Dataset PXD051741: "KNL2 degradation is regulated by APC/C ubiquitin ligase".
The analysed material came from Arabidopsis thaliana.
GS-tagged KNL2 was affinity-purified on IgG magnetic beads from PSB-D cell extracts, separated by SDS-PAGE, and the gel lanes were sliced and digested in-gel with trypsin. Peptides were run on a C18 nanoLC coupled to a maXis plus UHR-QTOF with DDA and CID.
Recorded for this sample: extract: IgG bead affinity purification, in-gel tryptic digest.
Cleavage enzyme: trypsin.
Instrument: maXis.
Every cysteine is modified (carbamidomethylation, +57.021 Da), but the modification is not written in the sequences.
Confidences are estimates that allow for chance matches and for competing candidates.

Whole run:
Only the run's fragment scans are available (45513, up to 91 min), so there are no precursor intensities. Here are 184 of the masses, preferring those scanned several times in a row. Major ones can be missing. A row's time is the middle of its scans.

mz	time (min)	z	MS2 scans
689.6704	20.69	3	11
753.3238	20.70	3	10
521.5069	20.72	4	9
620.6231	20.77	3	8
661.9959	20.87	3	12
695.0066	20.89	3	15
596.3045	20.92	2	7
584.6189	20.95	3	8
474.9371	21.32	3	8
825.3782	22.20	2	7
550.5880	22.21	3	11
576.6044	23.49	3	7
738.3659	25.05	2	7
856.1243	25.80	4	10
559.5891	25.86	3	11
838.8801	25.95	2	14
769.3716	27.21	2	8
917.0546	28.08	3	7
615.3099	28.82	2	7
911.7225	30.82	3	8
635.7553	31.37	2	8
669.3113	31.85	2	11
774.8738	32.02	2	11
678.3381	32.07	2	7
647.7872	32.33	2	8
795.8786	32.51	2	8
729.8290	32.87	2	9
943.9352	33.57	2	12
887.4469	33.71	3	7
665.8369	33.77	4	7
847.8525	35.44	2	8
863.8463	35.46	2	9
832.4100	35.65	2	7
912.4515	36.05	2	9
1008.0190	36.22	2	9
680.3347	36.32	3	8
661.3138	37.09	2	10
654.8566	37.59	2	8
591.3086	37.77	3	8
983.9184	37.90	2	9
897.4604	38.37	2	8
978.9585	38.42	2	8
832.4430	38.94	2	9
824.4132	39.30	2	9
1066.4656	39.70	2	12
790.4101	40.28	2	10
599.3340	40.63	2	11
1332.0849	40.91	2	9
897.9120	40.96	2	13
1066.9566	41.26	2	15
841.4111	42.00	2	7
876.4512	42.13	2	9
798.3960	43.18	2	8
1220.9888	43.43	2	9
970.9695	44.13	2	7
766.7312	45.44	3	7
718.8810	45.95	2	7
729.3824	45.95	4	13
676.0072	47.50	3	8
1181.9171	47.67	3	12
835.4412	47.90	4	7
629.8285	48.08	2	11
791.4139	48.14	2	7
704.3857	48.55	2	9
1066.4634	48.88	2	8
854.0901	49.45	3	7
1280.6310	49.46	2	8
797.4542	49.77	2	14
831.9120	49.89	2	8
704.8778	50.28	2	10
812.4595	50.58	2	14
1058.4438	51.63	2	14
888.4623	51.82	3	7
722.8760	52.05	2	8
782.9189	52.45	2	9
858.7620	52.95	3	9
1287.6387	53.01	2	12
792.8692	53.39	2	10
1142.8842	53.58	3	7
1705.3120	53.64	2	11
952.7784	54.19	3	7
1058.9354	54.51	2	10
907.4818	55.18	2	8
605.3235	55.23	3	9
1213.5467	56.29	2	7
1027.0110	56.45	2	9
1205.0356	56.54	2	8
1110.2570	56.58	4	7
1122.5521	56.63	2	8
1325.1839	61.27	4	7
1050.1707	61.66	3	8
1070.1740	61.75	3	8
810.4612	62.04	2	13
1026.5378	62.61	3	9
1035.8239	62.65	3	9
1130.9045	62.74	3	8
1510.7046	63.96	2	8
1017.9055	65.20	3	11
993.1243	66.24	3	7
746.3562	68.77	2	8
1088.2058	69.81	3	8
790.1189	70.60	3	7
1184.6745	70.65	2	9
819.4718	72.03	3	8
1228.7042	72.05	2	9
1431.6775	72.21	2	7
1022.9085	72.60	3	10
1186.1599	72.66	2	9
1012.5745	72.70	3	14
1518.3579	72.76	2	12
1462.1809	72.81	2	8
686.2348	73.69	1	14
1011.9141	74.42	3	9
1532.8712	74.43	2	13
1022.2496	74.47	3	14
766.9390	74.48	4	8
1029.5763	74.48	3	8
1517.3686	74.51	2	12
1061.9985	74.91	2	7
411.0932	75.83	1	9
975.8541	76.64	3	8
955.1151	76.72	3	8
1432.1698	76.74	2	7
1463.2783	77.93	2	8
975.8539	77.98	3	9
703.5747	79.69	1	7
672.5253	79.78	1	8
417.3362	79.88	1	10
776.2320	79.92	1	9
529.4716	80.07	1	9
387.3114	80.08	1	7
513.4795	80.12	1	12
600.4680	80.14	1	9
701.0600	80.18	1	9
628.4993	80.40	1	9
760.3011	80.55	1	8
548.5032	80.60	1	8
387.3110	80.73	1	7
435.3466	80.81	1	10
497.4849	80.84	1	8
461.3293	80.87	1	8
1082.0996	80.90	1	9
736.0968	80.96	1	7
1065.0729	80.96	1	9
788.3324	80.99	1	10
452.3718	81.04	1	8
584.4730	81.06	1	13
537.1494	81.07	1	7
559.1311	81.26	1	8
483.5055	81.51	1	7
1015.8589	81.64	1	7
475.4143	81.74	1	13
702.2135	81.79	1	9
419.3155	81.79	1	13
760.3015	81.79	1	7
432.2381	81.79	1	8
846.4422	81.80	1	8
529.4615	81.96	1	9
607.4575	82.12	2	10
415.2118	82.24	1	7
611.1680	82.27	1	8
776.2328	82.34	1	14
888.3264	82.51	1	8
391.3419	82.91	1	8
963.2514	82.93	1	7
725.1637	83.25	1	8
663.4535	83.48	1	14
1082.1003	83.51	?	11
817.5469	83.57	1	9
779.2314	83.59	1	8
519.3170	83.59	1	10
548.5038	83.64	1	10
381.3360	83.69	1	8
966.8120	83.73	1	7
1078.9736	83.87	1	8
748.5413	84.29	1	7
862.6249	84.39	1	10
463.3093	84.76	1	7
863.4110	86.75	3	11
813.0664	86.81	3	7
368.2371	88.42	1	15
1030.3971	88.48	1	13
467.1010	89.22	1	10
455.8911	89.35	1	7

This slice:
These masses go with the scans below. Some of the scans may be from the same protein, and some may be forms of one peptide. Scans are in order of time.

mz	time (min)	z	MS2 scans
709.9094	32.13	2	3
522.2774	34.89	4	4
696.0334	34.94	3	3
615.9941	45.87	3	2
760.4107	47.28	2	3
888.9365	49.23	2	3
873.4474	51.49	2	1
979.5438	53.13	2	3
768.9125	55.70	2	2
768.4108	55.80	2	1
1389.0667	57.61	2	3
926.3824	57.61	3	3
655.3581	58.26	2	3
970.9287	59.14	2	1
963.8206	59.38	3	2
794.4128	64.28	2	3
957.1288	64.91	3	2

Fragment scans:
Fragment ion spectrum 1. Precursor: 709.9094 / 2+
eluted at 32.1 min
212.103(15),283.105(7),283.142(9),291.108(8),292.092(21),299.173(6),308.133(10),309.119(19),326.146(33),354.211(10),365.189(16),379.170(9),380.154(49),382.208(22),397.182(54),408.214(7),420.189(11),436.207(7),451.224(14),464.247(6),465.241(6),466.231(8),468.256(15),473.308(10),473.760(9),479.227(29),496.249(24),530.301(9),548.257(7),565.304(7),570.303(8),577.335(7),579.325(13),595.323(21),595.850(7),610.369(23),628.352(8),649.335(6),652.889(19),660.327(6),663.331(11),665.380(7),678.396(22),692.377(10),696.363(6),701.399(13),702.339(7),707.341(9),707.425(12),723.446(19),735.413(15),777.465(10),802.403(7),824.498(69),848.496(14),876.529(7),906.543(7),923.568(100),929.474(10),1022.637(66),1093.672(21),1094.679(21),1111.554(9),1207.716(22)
Ions assigned: [(212.103, "b2"), (283.142, "int(PNA)"), (308.133, "b3-18"), (309.119, "b3-17"), (326.146, "b3"), (379.170, "b4-18"), (380.154, "b4-17"), (382.208, "int(PNAV)"), (397.182, "b4"), (465.241, "b9-17^2"), (468.256, "a5"), (473.308, "y4"), (473.760, "b9^2"), (479.227, "b5-17"), (496.249, "b5"), (595.323, "b6"), (595.850, "y11-17^2"), (610.369, "y5"), (652.889, "y12^2"), (696.363, "b7"), (701.399, "prec-17^2"), (723.446, "y6"), (824.498, "y7"), (906.543, "y8-17"), (923.568, "y8"), (929.474, "b9-17"), (1022.637, "y9"), (1093.672, "y10"), (1094.679, "y10 isotope"), (1207.716, "y11")]
Best hit: NPNAVVTLHNLVK
ID confidence: confident
Source protein: Protein arginine N-methyltransferase 1.5 (PMRT15, Q8GWT4)

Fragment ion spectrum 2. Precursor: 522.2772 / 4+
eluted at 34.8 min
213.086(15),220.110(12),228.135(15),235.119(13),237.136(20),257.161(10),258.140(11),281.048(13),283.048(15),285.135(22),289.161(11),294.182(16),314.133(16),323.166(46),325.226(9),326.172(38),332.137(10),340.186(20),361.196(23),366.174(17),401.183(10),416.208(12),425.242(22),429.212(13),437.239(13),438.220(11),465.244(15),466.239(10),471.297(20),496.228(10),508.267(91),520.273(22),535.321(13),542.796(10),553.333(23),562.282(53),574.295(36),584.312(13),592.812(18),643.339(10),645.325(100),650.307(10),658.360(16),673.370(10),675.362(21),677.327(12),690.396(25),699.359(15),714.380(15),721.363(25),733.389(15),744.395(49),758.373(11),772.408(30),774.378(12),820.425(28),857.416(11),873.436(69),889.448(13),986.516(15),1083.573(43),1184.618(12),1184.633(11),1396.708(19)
Ions assigned: [(213.086, "int(PD)"), (235.119, "int(HP)"), (237.136, "int(VH)"), (285.135, "int(HF)"), (314.133, "int(PDT)"), (323.166, "y4^2"), (325.226, "b3"), (326.172, "int(PVE)"), (340.186, "int(PLE)"), (361.196, "y2"), (366.174, "int(EVH)"), (425.242, "int(PVEV)"), (437.239, "b4-17"), (465.244, "int(VEVH)"), (466.239, "y11^3"), (508.267, "y3"), (535.321, "b5-18"), (553.333, "b5"), (592.812, "y9^2"), (645.325, "y4"), (673.370, "b6-17"), (690.396, "b6"), (744.395, "y5"), (758.373, "y12-18^2"), (873.436, "y6"), (986.516, "y7"), (1083.573, "y8"), (1184.618, "y9"), (1396.708, "y11")]
Best hit: KPVEVHPDTPLEVHFWR
ID confidence: confident
Source protein: Protein arginine N-methyltransferase 1.5 (PMRT15, Q8GWT4)

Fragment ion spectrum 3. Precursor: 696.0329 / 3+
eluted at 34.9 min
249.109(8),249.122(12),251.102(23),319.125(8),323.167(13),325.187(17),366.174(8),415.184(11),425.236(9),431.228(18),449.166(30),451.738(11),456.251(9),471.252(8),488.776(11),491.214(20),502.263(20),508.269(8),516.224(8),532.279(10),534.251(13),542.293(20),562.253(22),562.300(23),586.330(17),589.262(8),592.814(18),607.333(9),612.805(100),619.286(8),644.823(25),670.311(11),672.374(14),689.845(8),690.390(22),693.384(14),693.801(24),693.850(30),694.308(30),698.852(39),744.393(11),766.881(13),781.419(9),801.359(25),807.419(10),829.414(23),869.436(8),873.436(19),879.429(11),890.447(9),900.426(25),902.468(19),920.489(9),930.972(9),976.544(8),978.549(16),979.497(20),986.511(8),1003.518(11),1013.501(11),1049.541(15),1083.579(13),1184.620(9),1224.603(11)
Same neutral mass as scan 2, at another charge and at about the same time. Recurring here: that scan's y3, y4^2, y5, y6, y7, y8, y9 and y9^2.
Ions assigned: [(323.167, "y4^2"), (366.174, "int(EVH)"), (425.236, "int(PVEV)"), (451.738, "b8^2"), (502.263, "b9^2"), (508.269, "y3"), (542.293, "y8^2"), (562.300, "int(PVEVH)"), (592.814, "y9^2"), (607.333, "b11^2"), (672.374, "b6-18"), (689.845, "y11-18^2"), (690.390, "b6"), (698.852, "y11^2"), (744.393, "y5"), (873.436, "y6"), (902.468, "b8"), (930.972, "y15^2"), (979.497, "y16^2"), (986.511, "y7"), (1003.518, "b9"), (1083.579, "y8"), (1184.620, "y9")]
Best hit: KPVEVHPDTPLEVHFWR
ID confidence: confident
Source protein: Protein arginine N-methyltransferase 1.5 (PMRT15, Q8GWT4)

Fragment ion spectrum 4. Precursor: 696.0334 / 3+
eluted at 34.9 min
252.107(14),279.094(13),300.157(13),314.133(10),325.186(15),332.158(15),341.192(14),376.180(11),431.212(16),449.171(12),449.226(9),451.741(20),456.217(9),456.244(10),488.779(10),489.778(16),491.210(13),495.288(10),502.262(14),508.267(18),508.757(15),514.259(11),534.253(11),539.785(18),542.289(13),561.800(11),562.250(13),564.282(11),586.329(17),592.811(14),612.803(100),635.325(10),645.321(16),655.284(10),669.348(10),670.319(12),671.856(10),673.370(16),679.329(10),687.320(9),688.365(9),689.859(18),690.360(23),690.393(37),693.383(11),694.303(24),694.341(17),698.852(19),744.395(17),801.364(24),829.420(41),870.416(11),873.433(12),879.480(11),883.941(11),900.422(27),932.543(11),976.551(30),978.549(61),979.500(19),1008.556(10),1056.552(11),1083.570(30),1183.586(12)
The same neutral mass as scan 2, at another charge and at about the same time. Recurring here: scan 2's b6, y3, y4, y5, y6, y8 and y9^2.
Ions assigned: [(314.133, "int(PDT)"), (451.741, "b8^2"), (502.262, "b9^2"), (508.267, "y3"), (542.289, "y8^2"), (592.811, "y9^2"), (645.321, "y4"), (671.856, "b12^2"), (673.370, "b6-17"), (689.859, "y11-18^2"), (690.360, "prec-17^3"), (690.393, "b6"), (698.852, "y11^2"), (744.395, "y5"), (873.433, "y6"), (979.500, "y16^2"), (1083.570, "y8")]
Best hit: KPVEVHPDTPLEVHFWR
ID confidence: confident
Source protein: Protein arginine N-methyltransferase 1.5 (PMRT15, Q8GWT4)

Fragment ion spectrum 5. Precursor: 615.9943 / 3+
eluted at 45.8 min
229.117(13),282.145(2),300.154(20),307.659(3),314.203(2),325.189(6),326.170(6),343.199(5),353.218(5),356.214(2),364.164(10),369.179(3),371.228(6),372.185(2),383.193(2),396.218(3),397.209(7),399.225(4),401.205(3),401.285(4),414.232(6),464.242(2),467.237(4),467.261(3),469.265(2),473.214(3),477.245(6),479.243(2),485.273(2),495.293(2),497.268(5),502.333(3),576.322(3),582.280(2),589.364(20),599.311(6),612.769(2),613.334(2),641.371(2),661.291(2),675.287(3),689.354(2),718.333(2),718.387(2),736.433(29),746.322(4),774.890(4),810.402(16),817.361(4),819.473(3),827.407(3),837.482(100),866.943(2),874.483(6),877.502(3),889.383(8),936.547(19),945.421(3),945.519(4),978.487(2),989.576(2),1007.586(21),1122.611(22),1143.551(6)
Ions assigned: [(364.164, "y3"), (477.245, "y4"), (576.322, "y5"), (599.311, "y11^2"), (774.890, "y14^2"), (810.402, "y15^2"), (866.943, "y16^2"), (874.483, "y8"), (945.519, "y9")]
Best hit: LIAGFFDHAAQVVICGK
ID confidence: fairly confident
Source protein: Protein arginine N-methyltransferase 1.5 (PMRT15, Q8GWT4)

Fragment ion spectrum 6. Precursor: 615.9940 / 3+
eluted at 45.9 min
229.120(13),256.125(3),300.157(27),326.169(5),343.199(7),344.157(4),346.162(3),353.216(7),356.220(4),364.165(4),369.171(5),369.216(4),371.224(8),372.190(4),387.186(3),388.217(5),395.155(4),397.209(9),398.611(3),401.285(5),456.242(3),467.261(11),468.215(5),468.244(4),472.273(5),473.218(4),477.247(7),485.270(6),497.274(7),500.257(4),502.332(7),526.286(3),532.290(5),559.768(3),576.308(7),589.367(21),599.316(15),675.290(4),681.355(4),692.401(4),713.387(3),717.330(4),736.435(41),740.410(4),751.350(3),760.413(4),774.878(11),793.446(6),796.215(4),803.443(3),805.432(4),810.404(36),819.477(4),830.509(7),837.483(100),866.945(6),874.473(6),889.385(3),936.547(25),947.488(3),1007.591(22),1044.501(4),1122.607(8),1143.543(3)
The same precursor as scan 5 and at about the same time. The peaks in common include that scan's y3, y4, y5, y8, y14^2, y15^2 and y16^2.
Ions assigned: [(364.165, "y3"), (477.247, "y4"), (576.308, "y5"), (774.878, "y14^2"), (803.443, "y7"), (810.404, "y15^2"), (866.945, "y16^2"), (874.473, "y8")]
Best hit: LIAGFFDHAAQVVICGK
ID confidence: confident
Source protein: Protein arginine N-methyltransferase 1.5 (PMRT15, Q8GWT4)

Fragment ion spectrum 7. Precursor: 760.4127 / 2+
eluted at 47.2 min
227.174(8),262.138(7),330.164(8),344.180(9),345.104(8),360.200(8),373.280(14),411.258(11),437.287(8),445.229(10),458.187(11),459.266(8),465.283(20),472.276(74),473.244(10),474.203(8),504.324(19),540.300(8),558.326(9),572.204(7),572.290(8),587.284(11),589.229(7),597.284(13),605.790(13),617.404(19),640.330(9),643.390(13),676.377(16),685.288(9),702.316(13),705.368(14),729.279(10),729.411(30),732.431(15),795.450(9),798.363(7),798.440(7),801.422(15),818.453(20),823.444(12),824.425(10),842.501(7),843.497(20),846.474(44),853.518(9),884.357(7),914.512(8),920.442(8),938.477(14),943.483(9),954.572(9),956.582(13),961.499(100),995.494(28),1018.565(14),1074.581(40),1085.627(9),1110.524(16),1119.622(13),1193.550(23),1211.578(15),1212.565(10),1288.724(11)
Ions assigned: [(360.200, "y4"), (459.266, "y5"), (558.326, "y6"), (705.368, "y7"), (801.422, "y8-17"), (818.453, "y8"), (853.518, "y9-64"), (954.572, "y10-64"), (1018.565, "y10"), (1119.622, "y11")]
Best hit: ASELTTVLM(+15.99)VVGAGR
ID confidence: fairly confident
Source protein: Protein arginine N-methyltransferase 1.5 (PMRT15, Q8GWT4)

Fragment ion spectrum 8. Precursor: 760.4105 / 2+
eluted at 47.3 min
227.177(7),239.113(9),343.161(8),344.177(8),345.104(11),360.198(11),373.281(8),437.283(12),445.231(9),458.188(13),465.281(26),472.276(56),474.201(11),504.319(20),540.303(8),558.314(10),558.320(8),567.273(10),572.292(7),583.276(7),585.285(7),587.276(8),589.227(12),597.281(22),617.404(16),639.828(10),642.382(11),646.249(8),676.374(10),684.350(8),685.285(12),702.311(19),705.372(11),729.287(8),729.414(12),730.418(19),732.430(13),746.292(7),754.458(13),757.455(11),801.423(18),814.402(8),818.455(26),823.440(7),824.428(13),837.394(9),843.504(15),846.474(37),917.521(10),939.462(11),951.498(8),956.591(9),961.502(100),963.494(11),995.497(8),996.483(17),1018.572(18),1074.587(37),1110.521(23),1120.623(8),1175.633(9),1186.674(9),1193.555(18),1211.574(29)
The same precursor as scan 7 and at about the same time. Shared peaks include that scan's y4, y7, y8 and y10.
Ions assigned: [(360.198, "y4"), (585.285, "b6-18"), (684.350, "b7-18"), (705.372, "y7"), (754.458, "y8-64"), (801.423, "y8-17"), (818.455, "y8"), (917.521, "y9"), (1018.572, "y10")]
Best hit: ASELTTVLM(+15.99)VVGAGR
ID confidence: fairly confident
Source protein: Protein arginine N-methyltransferase 1.5 (PMRT15, Q8GWT4)

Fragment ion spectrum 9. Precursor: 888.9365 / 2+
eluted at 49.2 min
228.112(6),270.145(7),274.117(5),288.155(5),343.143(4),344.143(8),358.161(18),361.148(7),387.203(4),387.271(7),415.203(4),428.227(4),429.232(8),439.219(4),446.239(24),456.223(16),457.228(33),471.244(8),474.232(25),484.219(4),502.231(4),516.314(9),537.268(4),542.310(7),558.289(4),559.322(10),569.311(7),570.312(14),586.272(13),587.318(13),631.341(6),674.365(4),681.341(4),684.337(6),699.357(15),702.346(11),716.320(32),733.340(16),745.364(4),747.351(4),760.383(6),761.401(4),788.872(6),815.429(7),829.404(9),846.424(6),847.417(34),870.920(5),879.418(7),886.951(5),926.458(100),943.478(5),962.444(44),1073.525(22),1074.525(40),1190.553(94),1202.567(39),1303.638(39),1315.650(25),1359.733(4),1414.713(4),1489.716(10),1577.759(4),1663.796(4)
Ions assigned: [(270.145, "b3-18"), (274.117, "int(SW)"), (288.155, "b3"), (344.143, "int(DLD)"), (361.148, "int(SSW)"), (387.203, "int(SWI)"), (387.271, "y3"), (415.203, "y7-18^2"), (446.239, "a4"), (456.223, "b4-18"), (457.228, "int(IDLD)"), (474.232, "b4"), (502.231, "int(SWID)"), (516.314, "y4"), (559.322, "a5"), (569.311, "b5-18"), (587.318, "b5"), (631.341, "y5"), (684.337, "b6-18"), (702.346, "b6"), (745.364, "y12^2"), (760.383, "y6"), (788.872, "y13^2"), (815.429, "b7"), (829.404, "y7-18"), (847.417, "y7"), (962.444, "y8"), (1190.553, "y10"), (1303.638, "y11"), (1489.716, "y12")]
Best hit: ISSWIDLDSEDEVLR
ID confidence: confident
Source protein: Protein arginine N-methyltransferase 1.5 (PMRT15, Q8GWT4)

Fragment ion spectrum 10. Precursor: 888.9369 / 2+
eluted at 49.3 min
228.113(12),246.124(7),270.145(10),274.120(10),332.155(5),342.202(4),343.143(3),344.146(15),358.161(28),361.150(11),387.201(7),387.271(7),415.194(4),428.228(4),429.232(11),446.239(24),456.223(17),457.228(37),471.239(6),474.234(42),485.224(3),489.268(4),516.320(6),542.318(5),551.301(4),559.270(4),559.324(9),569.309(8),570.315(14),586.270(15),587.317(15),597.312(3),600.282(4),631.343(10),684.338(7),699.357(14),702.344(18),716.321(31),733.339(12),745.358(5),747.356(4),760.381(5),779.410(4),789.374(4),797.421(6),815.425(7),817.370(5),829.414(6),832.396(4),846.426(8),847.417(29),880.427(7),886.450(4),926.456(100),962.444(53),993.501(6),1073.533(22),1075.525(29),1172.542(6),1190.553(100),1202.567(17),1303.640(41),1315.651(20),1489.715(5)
The same precursor as scan 9 and at about the same time. Shared peaks include scan 9's y5, y6, y7, y8, y10, y11, y12 and y12^2.
Ions assigned: [(246.124, "int(SW-28)"), (270.145, "b3-18"), (274.120, "int(SW)"), (342.202, "int(IDL)"), (343.143, "int(SSW-18)"), (344.146, "int(DLD)"), (361.150, "int(SSW)"), (387.201, "int(SWI)"), (387.271, "y3"), (415.194, "int(WID)"), (446.239, "a4"), (456.223, "b4-18"), (457.228, "int(IDLD)"), (474.234, "b4"), (516.320, "y4"), (559.324, "a5"), (569.309, "b5-18"), (587.317, "b5"), (631.343, "y5"), (684.338, "b6-18"), (702.344, "b6"), (745.358, "y12^2"), (760.381, "y6"), (797.421, "b7-18"), (815.425, "b7"), (829.414, "y7-18"), (832.396, "y14^2"), (847.417, "y7"), (880.427, "prec-17^2"), (962.444, "y8"), (1075.525, "y9"), (1172.542, "y10-18"), (1190.553, "y10"), (1303.640, "y11"), (1489.715, "y12")]
Best hit: ISSWIDLDSEDEVLR
ID confidence: confident
Source protein: Protein arginine N-methyltransferase 1.5 (PMRT15, Q8GWT4)

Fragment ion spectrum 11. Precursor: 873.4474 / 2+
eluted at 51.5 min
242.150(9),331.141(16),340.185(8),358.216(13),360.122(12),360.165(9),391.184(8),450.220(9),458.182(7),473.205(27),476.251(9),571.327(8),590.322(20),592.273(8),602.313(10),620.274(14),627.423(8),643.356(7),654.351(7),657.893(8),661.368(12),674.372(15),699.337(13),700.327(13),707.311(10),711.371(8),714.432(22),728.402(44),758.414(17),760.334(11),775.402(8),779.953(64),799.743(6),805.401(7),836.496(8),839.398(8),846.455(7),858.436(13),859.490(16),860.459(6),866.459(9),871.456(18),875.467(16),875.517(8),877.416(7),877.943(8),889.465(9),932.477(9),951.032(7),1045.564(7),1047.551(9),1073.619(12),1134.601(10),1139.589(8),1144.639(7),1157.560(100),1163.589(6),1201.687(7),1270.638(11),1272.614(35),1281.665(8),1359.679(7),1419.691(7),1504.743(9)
Ions assigned: [(242.150, "b2"), (360.165, "y3"), (476.251, "b4"), (571.327, "b5-18"), (643.356, "y6"), (858.436, "y9"), (1157.560, "y12"), (1270.638, "y13"), (1504.743, "y15")]
Best hit: LQFSLPSDAGSALVHGF
ID confidence: fairly confident
Source protein: Protein arginine N-methyltransferase 1.5 (PMRT15, Q8GWT4)

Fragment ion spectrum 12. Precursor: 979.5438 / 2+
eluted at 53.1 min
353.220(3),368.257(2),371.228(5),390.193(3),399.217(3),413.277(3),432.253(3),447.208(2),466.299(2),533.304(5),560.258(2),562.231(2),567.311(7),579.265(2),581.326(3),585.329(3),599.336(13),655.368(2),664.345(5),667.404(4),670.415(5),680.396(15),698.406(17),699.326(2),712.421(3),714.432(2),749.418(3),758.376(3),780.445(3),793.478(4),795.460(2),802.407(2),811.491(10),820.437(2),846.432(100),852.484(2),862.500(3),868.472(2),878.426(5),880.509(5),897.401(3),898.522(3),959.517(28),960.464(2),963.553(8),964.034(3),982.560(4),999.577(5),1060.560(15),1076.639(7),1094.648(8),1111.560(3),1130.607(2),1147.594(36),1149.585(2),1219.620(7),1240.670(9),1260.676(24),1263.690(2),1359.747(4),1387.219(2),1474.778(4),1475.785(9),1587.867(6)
Ions assigned: [(353.220, "b4-18"), (371.228, "b4"), (432.253, "y4"), (466.299, "b5-18"), (533.304, "y5"), (581.326, "b6-18"), (599.336, "b6"), (670.415, "a7"), (680.396, "b7-18"), (698.406, "b7"), (793.478, "b8-18"), (811.491, "b8"), (846.432, "y8"), (880.509, "b9-18"), (898.522, "b9"), (959.517, "y9"), (999.577, "b10"), (1060.560, "y10"), (1094.648, "b11-18"), (1147.594, "y11"), (1260.676, "y12"), (1359.747, "y13"), (1474.778, "y14"), (1587.867, "y15")]
Best hit: LSVALDVLSTLPSETSLGR
ID confidence: confident
Source protein: Protein arginine N-methyltransferase 1.5 (PMRT15, Q8GWT4)

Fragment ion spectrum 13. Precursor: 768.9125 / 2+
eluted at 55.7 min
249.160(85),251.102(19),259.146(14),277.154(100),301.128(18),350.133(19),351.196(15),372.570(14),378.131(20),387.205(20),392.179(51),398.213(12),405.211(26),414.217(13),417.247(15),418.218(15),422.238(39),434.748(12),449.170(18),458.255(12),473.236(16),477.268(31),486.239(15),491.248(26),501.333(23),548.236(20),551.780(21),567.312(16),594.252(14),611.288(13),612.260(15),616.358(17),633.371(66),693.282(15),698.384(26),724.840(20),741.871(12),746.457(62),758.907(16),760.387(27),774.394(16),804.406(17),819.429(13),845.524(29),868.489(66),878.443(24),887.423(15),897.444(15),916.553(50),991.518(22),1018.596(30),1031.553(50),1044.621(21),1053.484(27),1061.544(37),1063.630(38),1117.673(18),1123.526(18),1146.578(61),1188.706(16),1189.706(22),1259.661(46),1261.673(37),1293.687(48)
Ions assigned: [(249.160, "a2"), (259.146, "b2-18"), (277.154, "b2"), (392.179, "int(YLD)"), (405.211, "y3-17"), (422.238, "y3"), (434.748, "y7^2"), (491.248, "int(LDYV)"), (698.384, "y5"), (868.489, "y7"), (1031.553, "y8"), (1146.578, "y9"), (1259.661, "y10")]
Best hit: IYLDYVAYLFQK as its M+1 isotope
ID confidence: confident
Source protein: Protein arginine N-methyltransferase 1.5 (PMRT15, Q8GWT4)

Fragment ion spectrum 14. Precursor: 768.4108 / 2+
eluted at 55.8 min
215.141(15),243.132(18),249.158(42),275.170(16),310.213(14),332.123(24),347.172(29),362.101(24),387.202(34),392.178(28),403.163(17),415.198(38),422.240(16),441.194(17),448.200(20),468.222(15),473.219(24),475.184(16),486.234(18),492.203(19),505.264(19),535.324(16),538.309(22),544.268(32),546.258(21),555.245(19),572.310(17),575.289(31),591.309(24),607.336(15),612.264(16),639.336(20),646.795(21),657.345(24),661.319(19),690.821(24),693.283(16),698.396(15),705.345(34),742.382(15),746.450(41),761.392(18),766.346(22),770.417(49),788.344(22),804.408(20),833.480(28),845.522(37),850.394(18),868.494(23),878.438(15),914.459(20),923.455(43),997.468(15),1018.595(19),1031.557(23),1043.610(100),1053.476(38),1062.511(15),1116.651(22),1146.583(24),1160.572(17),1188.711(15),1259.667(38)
Ions assigned: [(249.158, "a2"), (275.170, "y2"), (422.240, "y3"), (505.264, "b4"), (535.324, "y4"), (868.494, "y7"), (1031.557, "y8"), (1146.583, "y9"), (1259.667, "y10")]
Best hit: IYLDYVAYLFQK
ID confidence: fairly confident
Source protein: Protein arginine N-methyltransferase 1.5 (PMRT15, Q8GWT4)

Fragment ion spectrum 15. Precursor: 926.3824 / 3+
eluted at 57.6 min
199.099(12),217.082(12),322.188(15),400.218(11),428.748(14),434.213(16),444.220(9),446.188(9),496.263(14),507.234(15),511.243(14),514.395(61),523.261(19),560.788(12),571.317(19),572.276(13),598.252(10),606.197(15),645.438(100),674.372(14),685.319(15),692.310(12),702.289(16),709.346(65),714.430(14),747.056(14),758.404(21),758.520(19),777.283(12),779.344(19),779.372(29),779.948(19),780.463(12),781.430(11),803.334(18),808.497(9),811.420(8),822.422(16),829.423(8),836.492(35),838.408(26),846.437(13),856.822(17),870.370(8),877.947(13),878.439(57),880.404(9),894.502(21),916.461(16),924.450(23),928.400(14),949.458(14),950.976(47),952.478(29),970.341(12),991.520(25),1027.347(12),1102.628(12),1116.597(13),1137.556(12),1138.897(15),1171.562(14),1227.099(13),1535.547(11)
Ions assigned: [(217.082, "b2"), (322.188, "y2"), (523.261, "y4"), (692.310, "y5-17"), (709.346, "y5"), (822.422, "y6"), (1137.556, "y8"), (1535.547, "b15-18")]
Best hit: SEGDSMDDTSEGLNDSWELWNSFR
ID confidence: fairly confident
Source protein: Protein arginine N-methyltransferase 1.5 (PMRT15, Q8GWT4)

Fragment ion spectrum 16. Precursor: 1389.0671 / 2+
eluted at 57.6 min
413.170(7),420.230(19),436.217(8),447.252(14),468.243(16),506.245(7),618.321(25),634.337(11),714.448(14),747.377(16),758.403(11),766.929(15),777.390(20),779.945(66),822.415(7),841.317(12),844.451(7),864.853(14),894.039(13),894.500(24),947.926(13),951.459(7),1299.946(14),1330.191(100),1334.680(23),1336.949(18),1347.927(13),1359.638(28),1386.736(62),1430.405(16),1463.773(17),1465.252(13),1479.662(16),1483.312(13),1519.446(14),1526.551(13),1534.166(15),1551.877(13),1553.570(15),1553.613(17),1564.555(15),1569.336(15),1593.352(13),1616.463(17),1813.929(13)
Ions assigned: [(506.245, "y4-17"), (822.415, "y6"), (951.459, "y7"), (1553.570, "b15")]
Best hit: SEGDSMDDTSEGLNDSWELWNSFR
ID confidence: tentative
Source protein: Protein arginine N-methyltransferase 1.5 (PMRT15, Q8GWT4), if the peptide is right

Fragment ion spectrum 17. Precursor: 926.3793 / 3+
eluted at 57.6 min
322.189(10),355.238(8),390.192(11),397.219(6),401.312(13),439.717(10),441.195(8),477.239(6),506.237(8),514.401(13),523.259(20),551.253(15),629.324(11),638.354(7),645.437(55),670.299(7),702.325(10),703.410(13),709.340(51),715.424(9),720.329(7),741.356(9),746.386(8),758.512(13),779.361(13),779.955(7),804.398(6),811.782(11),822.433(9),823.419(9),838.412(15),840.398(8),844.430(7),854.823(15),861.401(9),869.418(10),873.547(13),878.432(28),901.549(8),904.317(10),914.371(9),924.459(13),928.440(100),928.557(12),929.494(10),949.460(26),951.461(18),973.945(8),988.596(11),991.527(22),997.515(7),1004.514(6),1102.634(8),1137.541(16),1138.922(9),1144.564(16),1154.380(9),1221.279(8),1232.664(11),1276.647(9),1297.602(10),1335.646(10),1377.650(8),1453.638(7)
The same precursor as scan 15 and at about the same time. The peaks in common include scan 15's y2, y4, y5, y6 and y8.
Ions assigned: [(322.189, "y2"), (506.237, "y4-17"), (523.259, "y4"), (670.299, "y10^2"), (709.340, "y5"), (804.398, "y6-18"), (822.433, "y6"), (951.461, "y7"), (1137.541, "y8"), (1154.380, "b11"), (1453.638, "y11")]
Best hit: SEGDSMDDTSEGLNDSWELWNSFR
ID confidence: fairly confident
Source protein: Protein arginine N-methyltransferase 1.5 (PMRT15, Q8GWT4)

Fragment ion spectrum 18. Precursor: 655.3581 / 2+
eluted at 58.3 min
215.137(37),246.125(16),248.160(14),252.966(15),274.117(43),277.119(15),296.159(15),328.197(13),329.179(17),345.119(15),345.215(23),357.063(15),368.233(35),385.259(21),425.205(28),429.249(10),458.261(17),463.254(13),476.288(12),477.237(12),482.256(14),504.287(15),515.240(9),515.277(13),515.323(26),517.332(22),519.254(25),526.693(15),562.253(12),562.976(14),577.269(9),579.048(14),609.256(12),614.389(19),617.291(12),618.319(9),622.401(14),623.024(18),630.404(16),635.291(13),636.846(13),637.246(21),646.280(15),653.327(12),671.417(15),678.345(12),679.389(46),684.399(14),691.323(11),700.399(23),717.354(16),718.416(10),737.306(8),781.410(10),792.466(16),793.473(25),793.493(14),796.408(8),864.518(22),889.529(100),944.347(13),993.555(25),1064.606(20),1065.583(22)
Ions assigned: [(246.125, "a2"), (274.117, "b2"), (368.233, "y3-17"), (385.259, "y3"), (679.389, "y5"), (792.466, "y6"), (889.529, "y7")]
Best hit: SWFPIFFPLR
ID confidence: confident
Source protein: Protein arginine N-methyltransferase 1.5 (PMRT15, Q8GWT4)

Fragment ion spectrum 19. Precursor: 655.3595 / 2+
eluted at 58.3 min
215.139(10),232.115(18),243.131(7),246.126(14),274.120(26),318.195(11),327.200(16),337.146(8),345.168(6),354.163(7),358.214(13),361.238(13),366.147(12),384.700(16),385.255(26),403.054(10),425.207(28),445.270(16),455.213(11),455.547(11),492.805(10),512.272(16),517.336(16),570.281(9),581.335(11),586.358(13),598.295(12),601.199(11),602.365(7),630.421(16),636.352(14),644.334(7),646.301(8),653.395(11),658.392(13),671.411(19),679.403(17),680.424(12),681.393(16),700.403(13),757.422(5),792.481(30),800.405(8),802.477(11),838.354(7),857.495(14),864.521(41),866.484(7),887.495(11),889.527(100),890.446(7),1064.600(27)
Same precursor as scan 18 and at about the same time. The peaks in common include scan 18's b2, y3, y5, y6 and y7.
Ions assigned: [(246.126, "a2"), (274.120, "b2"), (358.214, "int(FPI)"), (385.255, "y3"), (445.270, "y7^2"), (679.403, "y5"), (792.481, "y6"), (889.527, "y7")]
Best hit: SWFPIFFPLR
ID confidence: confident
Source protein: Protein arginine N-methyltransferase 1.5 (PMRT15, Q8GWT4)

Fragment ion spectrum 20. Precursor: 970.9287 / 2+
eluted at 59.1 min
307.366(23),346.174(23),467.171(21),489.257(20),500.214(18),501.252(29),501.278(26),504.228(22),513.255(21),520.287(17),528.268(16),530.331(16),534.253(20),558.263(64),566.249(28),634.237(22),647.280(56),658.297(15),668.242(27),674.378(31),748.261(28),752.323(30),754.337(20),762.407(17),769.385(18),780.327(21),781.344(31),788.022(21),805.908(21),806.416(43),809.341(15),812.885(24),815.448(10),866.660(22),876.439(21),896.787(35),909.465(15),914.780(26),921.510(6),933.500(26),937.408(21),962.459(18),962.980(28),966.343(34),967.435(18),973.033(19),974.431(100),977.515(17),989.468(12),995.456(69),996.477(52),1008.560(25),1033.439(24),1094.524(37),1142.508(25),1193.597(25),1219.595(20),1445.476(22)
Ions assigned: [(668.242, "y5"), (748.261, "b6"), (781.344, "y6"), (995.456, "y8"), (1094.524, "y9"), (1142.508, "b10-18"), (1193.597, "y10")]
Best hit: MEGWEDVVTIISCDMR
ID confidence: fairly confident
Source protein: Protein arginine N-methyltransferase 1.5 (PMRT15, Q8GWT4)

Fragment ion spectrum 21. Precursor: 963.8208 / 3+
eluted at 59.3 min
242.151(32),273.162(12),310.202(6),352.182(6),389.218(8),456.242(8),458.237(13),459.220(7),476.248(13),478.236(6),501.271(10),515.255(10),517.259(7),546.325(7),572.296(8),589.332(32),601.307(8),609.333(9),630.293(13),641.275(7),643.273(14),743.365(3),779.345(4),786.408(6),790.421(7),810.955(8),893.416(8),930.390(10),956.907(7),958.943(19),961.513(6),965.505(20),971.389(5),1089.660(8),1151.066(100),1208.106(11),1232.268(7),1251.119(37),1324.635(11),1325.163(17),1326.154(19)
Ions assigned: [(242.151, "b2"), (389.218, "b3"), (458.237, "b4-18"), (459.220, "b4-17"), (476.248, "b4"), (589.332, "b5"), (743.365, "y13-18^2"), (1151.066, "y22^2"), (1251.119, "y24^2"), (1324.635, "y25^2")]
Best hit: LQFSLPSDAGSALVHGFAGYFDSVLYK
ID confidence: tentative
Source protein: Protein arginine N-methyltransferase 1.5 (PMRT15, Q8GWT4), if the peptide is right

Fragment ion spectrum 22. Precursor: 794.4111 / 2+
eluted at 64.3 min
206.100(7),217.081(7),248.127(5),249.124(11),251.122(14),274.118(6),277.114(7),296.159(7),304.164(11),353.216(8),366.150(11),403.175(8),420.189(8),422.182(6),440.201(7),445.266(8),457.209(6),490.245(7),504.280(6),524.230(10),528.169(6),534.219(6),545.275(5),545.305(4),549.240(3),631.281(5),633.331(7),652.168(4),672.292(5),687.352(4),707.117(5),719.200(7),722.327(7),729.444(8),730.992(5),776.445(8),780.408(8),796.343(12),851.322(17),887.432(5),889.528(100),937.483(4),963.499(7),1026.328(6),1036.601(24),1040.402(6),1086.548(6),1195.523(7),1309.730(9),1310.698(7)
Ions assigned: [(251.122, "a2"), (366.150, "b3"), (445.266, "y7^2"), (534.219, "b4-18"), (796.343, "b6"), (889.528, "y7"), (1036.601, "y8"), (1309.730, "y10")]
Best hit: MFSWFPIFFPLR
ID confidence: tentative
Source protein: Protein arginine N-methyltransferase 1.5 (PMRT15, Q8GWT4), if the peptide is right

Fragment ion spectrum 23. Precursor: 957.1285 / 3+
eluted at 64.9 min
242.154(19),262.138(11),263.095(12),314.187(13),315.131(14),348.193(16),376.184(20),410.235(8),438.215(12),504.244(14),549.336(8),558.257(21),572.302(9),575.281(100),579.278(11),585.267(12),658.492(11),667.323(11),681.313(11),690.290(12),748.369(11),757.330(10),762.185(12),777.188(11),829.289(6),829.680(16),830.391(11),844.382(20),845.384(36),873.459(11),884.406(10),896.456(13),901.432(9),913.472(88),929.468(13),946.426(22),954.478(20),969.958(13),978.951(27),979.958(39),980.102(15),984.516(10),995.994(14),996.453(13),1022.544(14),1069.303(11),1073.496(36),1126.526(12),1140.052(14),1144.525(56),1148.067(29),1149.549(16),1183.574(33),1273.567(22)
Ions assigned: [(348.193, "a3"), (376.184, "b3"), (504.244, "b4"), (549.336, "int(PLQPL)"), (558.257, "b5-17"), (575.281, "b5"), (681.313, "y5"), (844.382, "y6"), (896.456, "b8-17"), (913.472, "b8"), (969.958, "y16-18^2"), (978.951, "y16^2"), (1073.496, "y8"), (1126.526, "y9-18"), (1144.525, "y9"), (1148.067, "y19^2"), (1183.574, "y20^2"), (1273.567, "y10")]
Best hit: DFLQAPLQPLMDNLEAQTYETFER
ID confidence: fairly confident
Source protein: Protein arginine N-methyltransferase 1.5 (PMRT15, Q8GWT4)

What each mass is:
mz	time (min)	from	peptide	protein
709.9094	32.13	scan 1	NPNAVVTLHNLVK	PMRT15
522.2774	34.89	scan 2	KPVEVHPDTPLEVHFWR	PMRT15
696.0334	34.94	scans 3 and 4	KPVEVHPDTPLEVHFWR	PMRT15
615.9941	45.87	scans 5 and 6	LIAGFFDHAAQVVICGK	PMRT15
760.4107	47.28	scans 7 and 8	ASELTTVLM(+15.99)VVGAGR	PMRT15
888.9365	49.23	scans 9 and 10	ISSWIDLDSEDEVLR	PMRT15
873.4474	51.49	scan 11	LQFSLPSDAGSALVHGF	PMRT15
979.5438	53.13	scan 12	LSVALDVLSTLPSETSLGR	PMRT15
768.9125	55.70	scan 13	IYLDYVAYLFQK as its M+1 isotope	PMRT15
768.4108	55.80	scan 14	IYLDYVAYLFQK	PMRT15
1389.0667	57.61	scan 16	SEGDSMDDTSEGLNDSWELWNSFR (uncertain)	PMRT15, if the peptide is right
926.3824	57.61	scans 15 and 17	SEGDSMDDTSEGLNDSWELWNSFR	PMRT15
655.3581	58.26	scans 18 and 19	SWFPIFFPLR	PMRT15
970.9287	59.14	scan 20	MEGWEDVVTIISCDMR	PMRT15
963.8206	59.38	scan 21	LQFSLPSDAGSALVHGFAGYFDSVLYK (uncertain)	PMRT15, if the peptide is right
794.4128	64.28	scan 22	MFSWFPIFFPLR (uncertain)	PMRT15, if the peptide is right
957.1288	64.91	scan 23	DFLQAPLQPLMDNLEAQTYETFER	PMRT15

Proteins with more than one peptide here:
- Scans 1, 2, 3, 4, 5, 6, 7, 8, 9, 10, 11, 12, 13, 14, 15, 17, 18, 19, 20 and 23: 12 peptides of Protein arginine N-methyltransferase 1.5 (PMRT15, Q8GWT4). These scans cover residues 89-103, 163-186, 195-213, 246-262, 285-296, 312-335, 360-374, 400-428, 540-556 and 583-609 of its 642 residues. Scans 16, 21 and 22 may belong here too.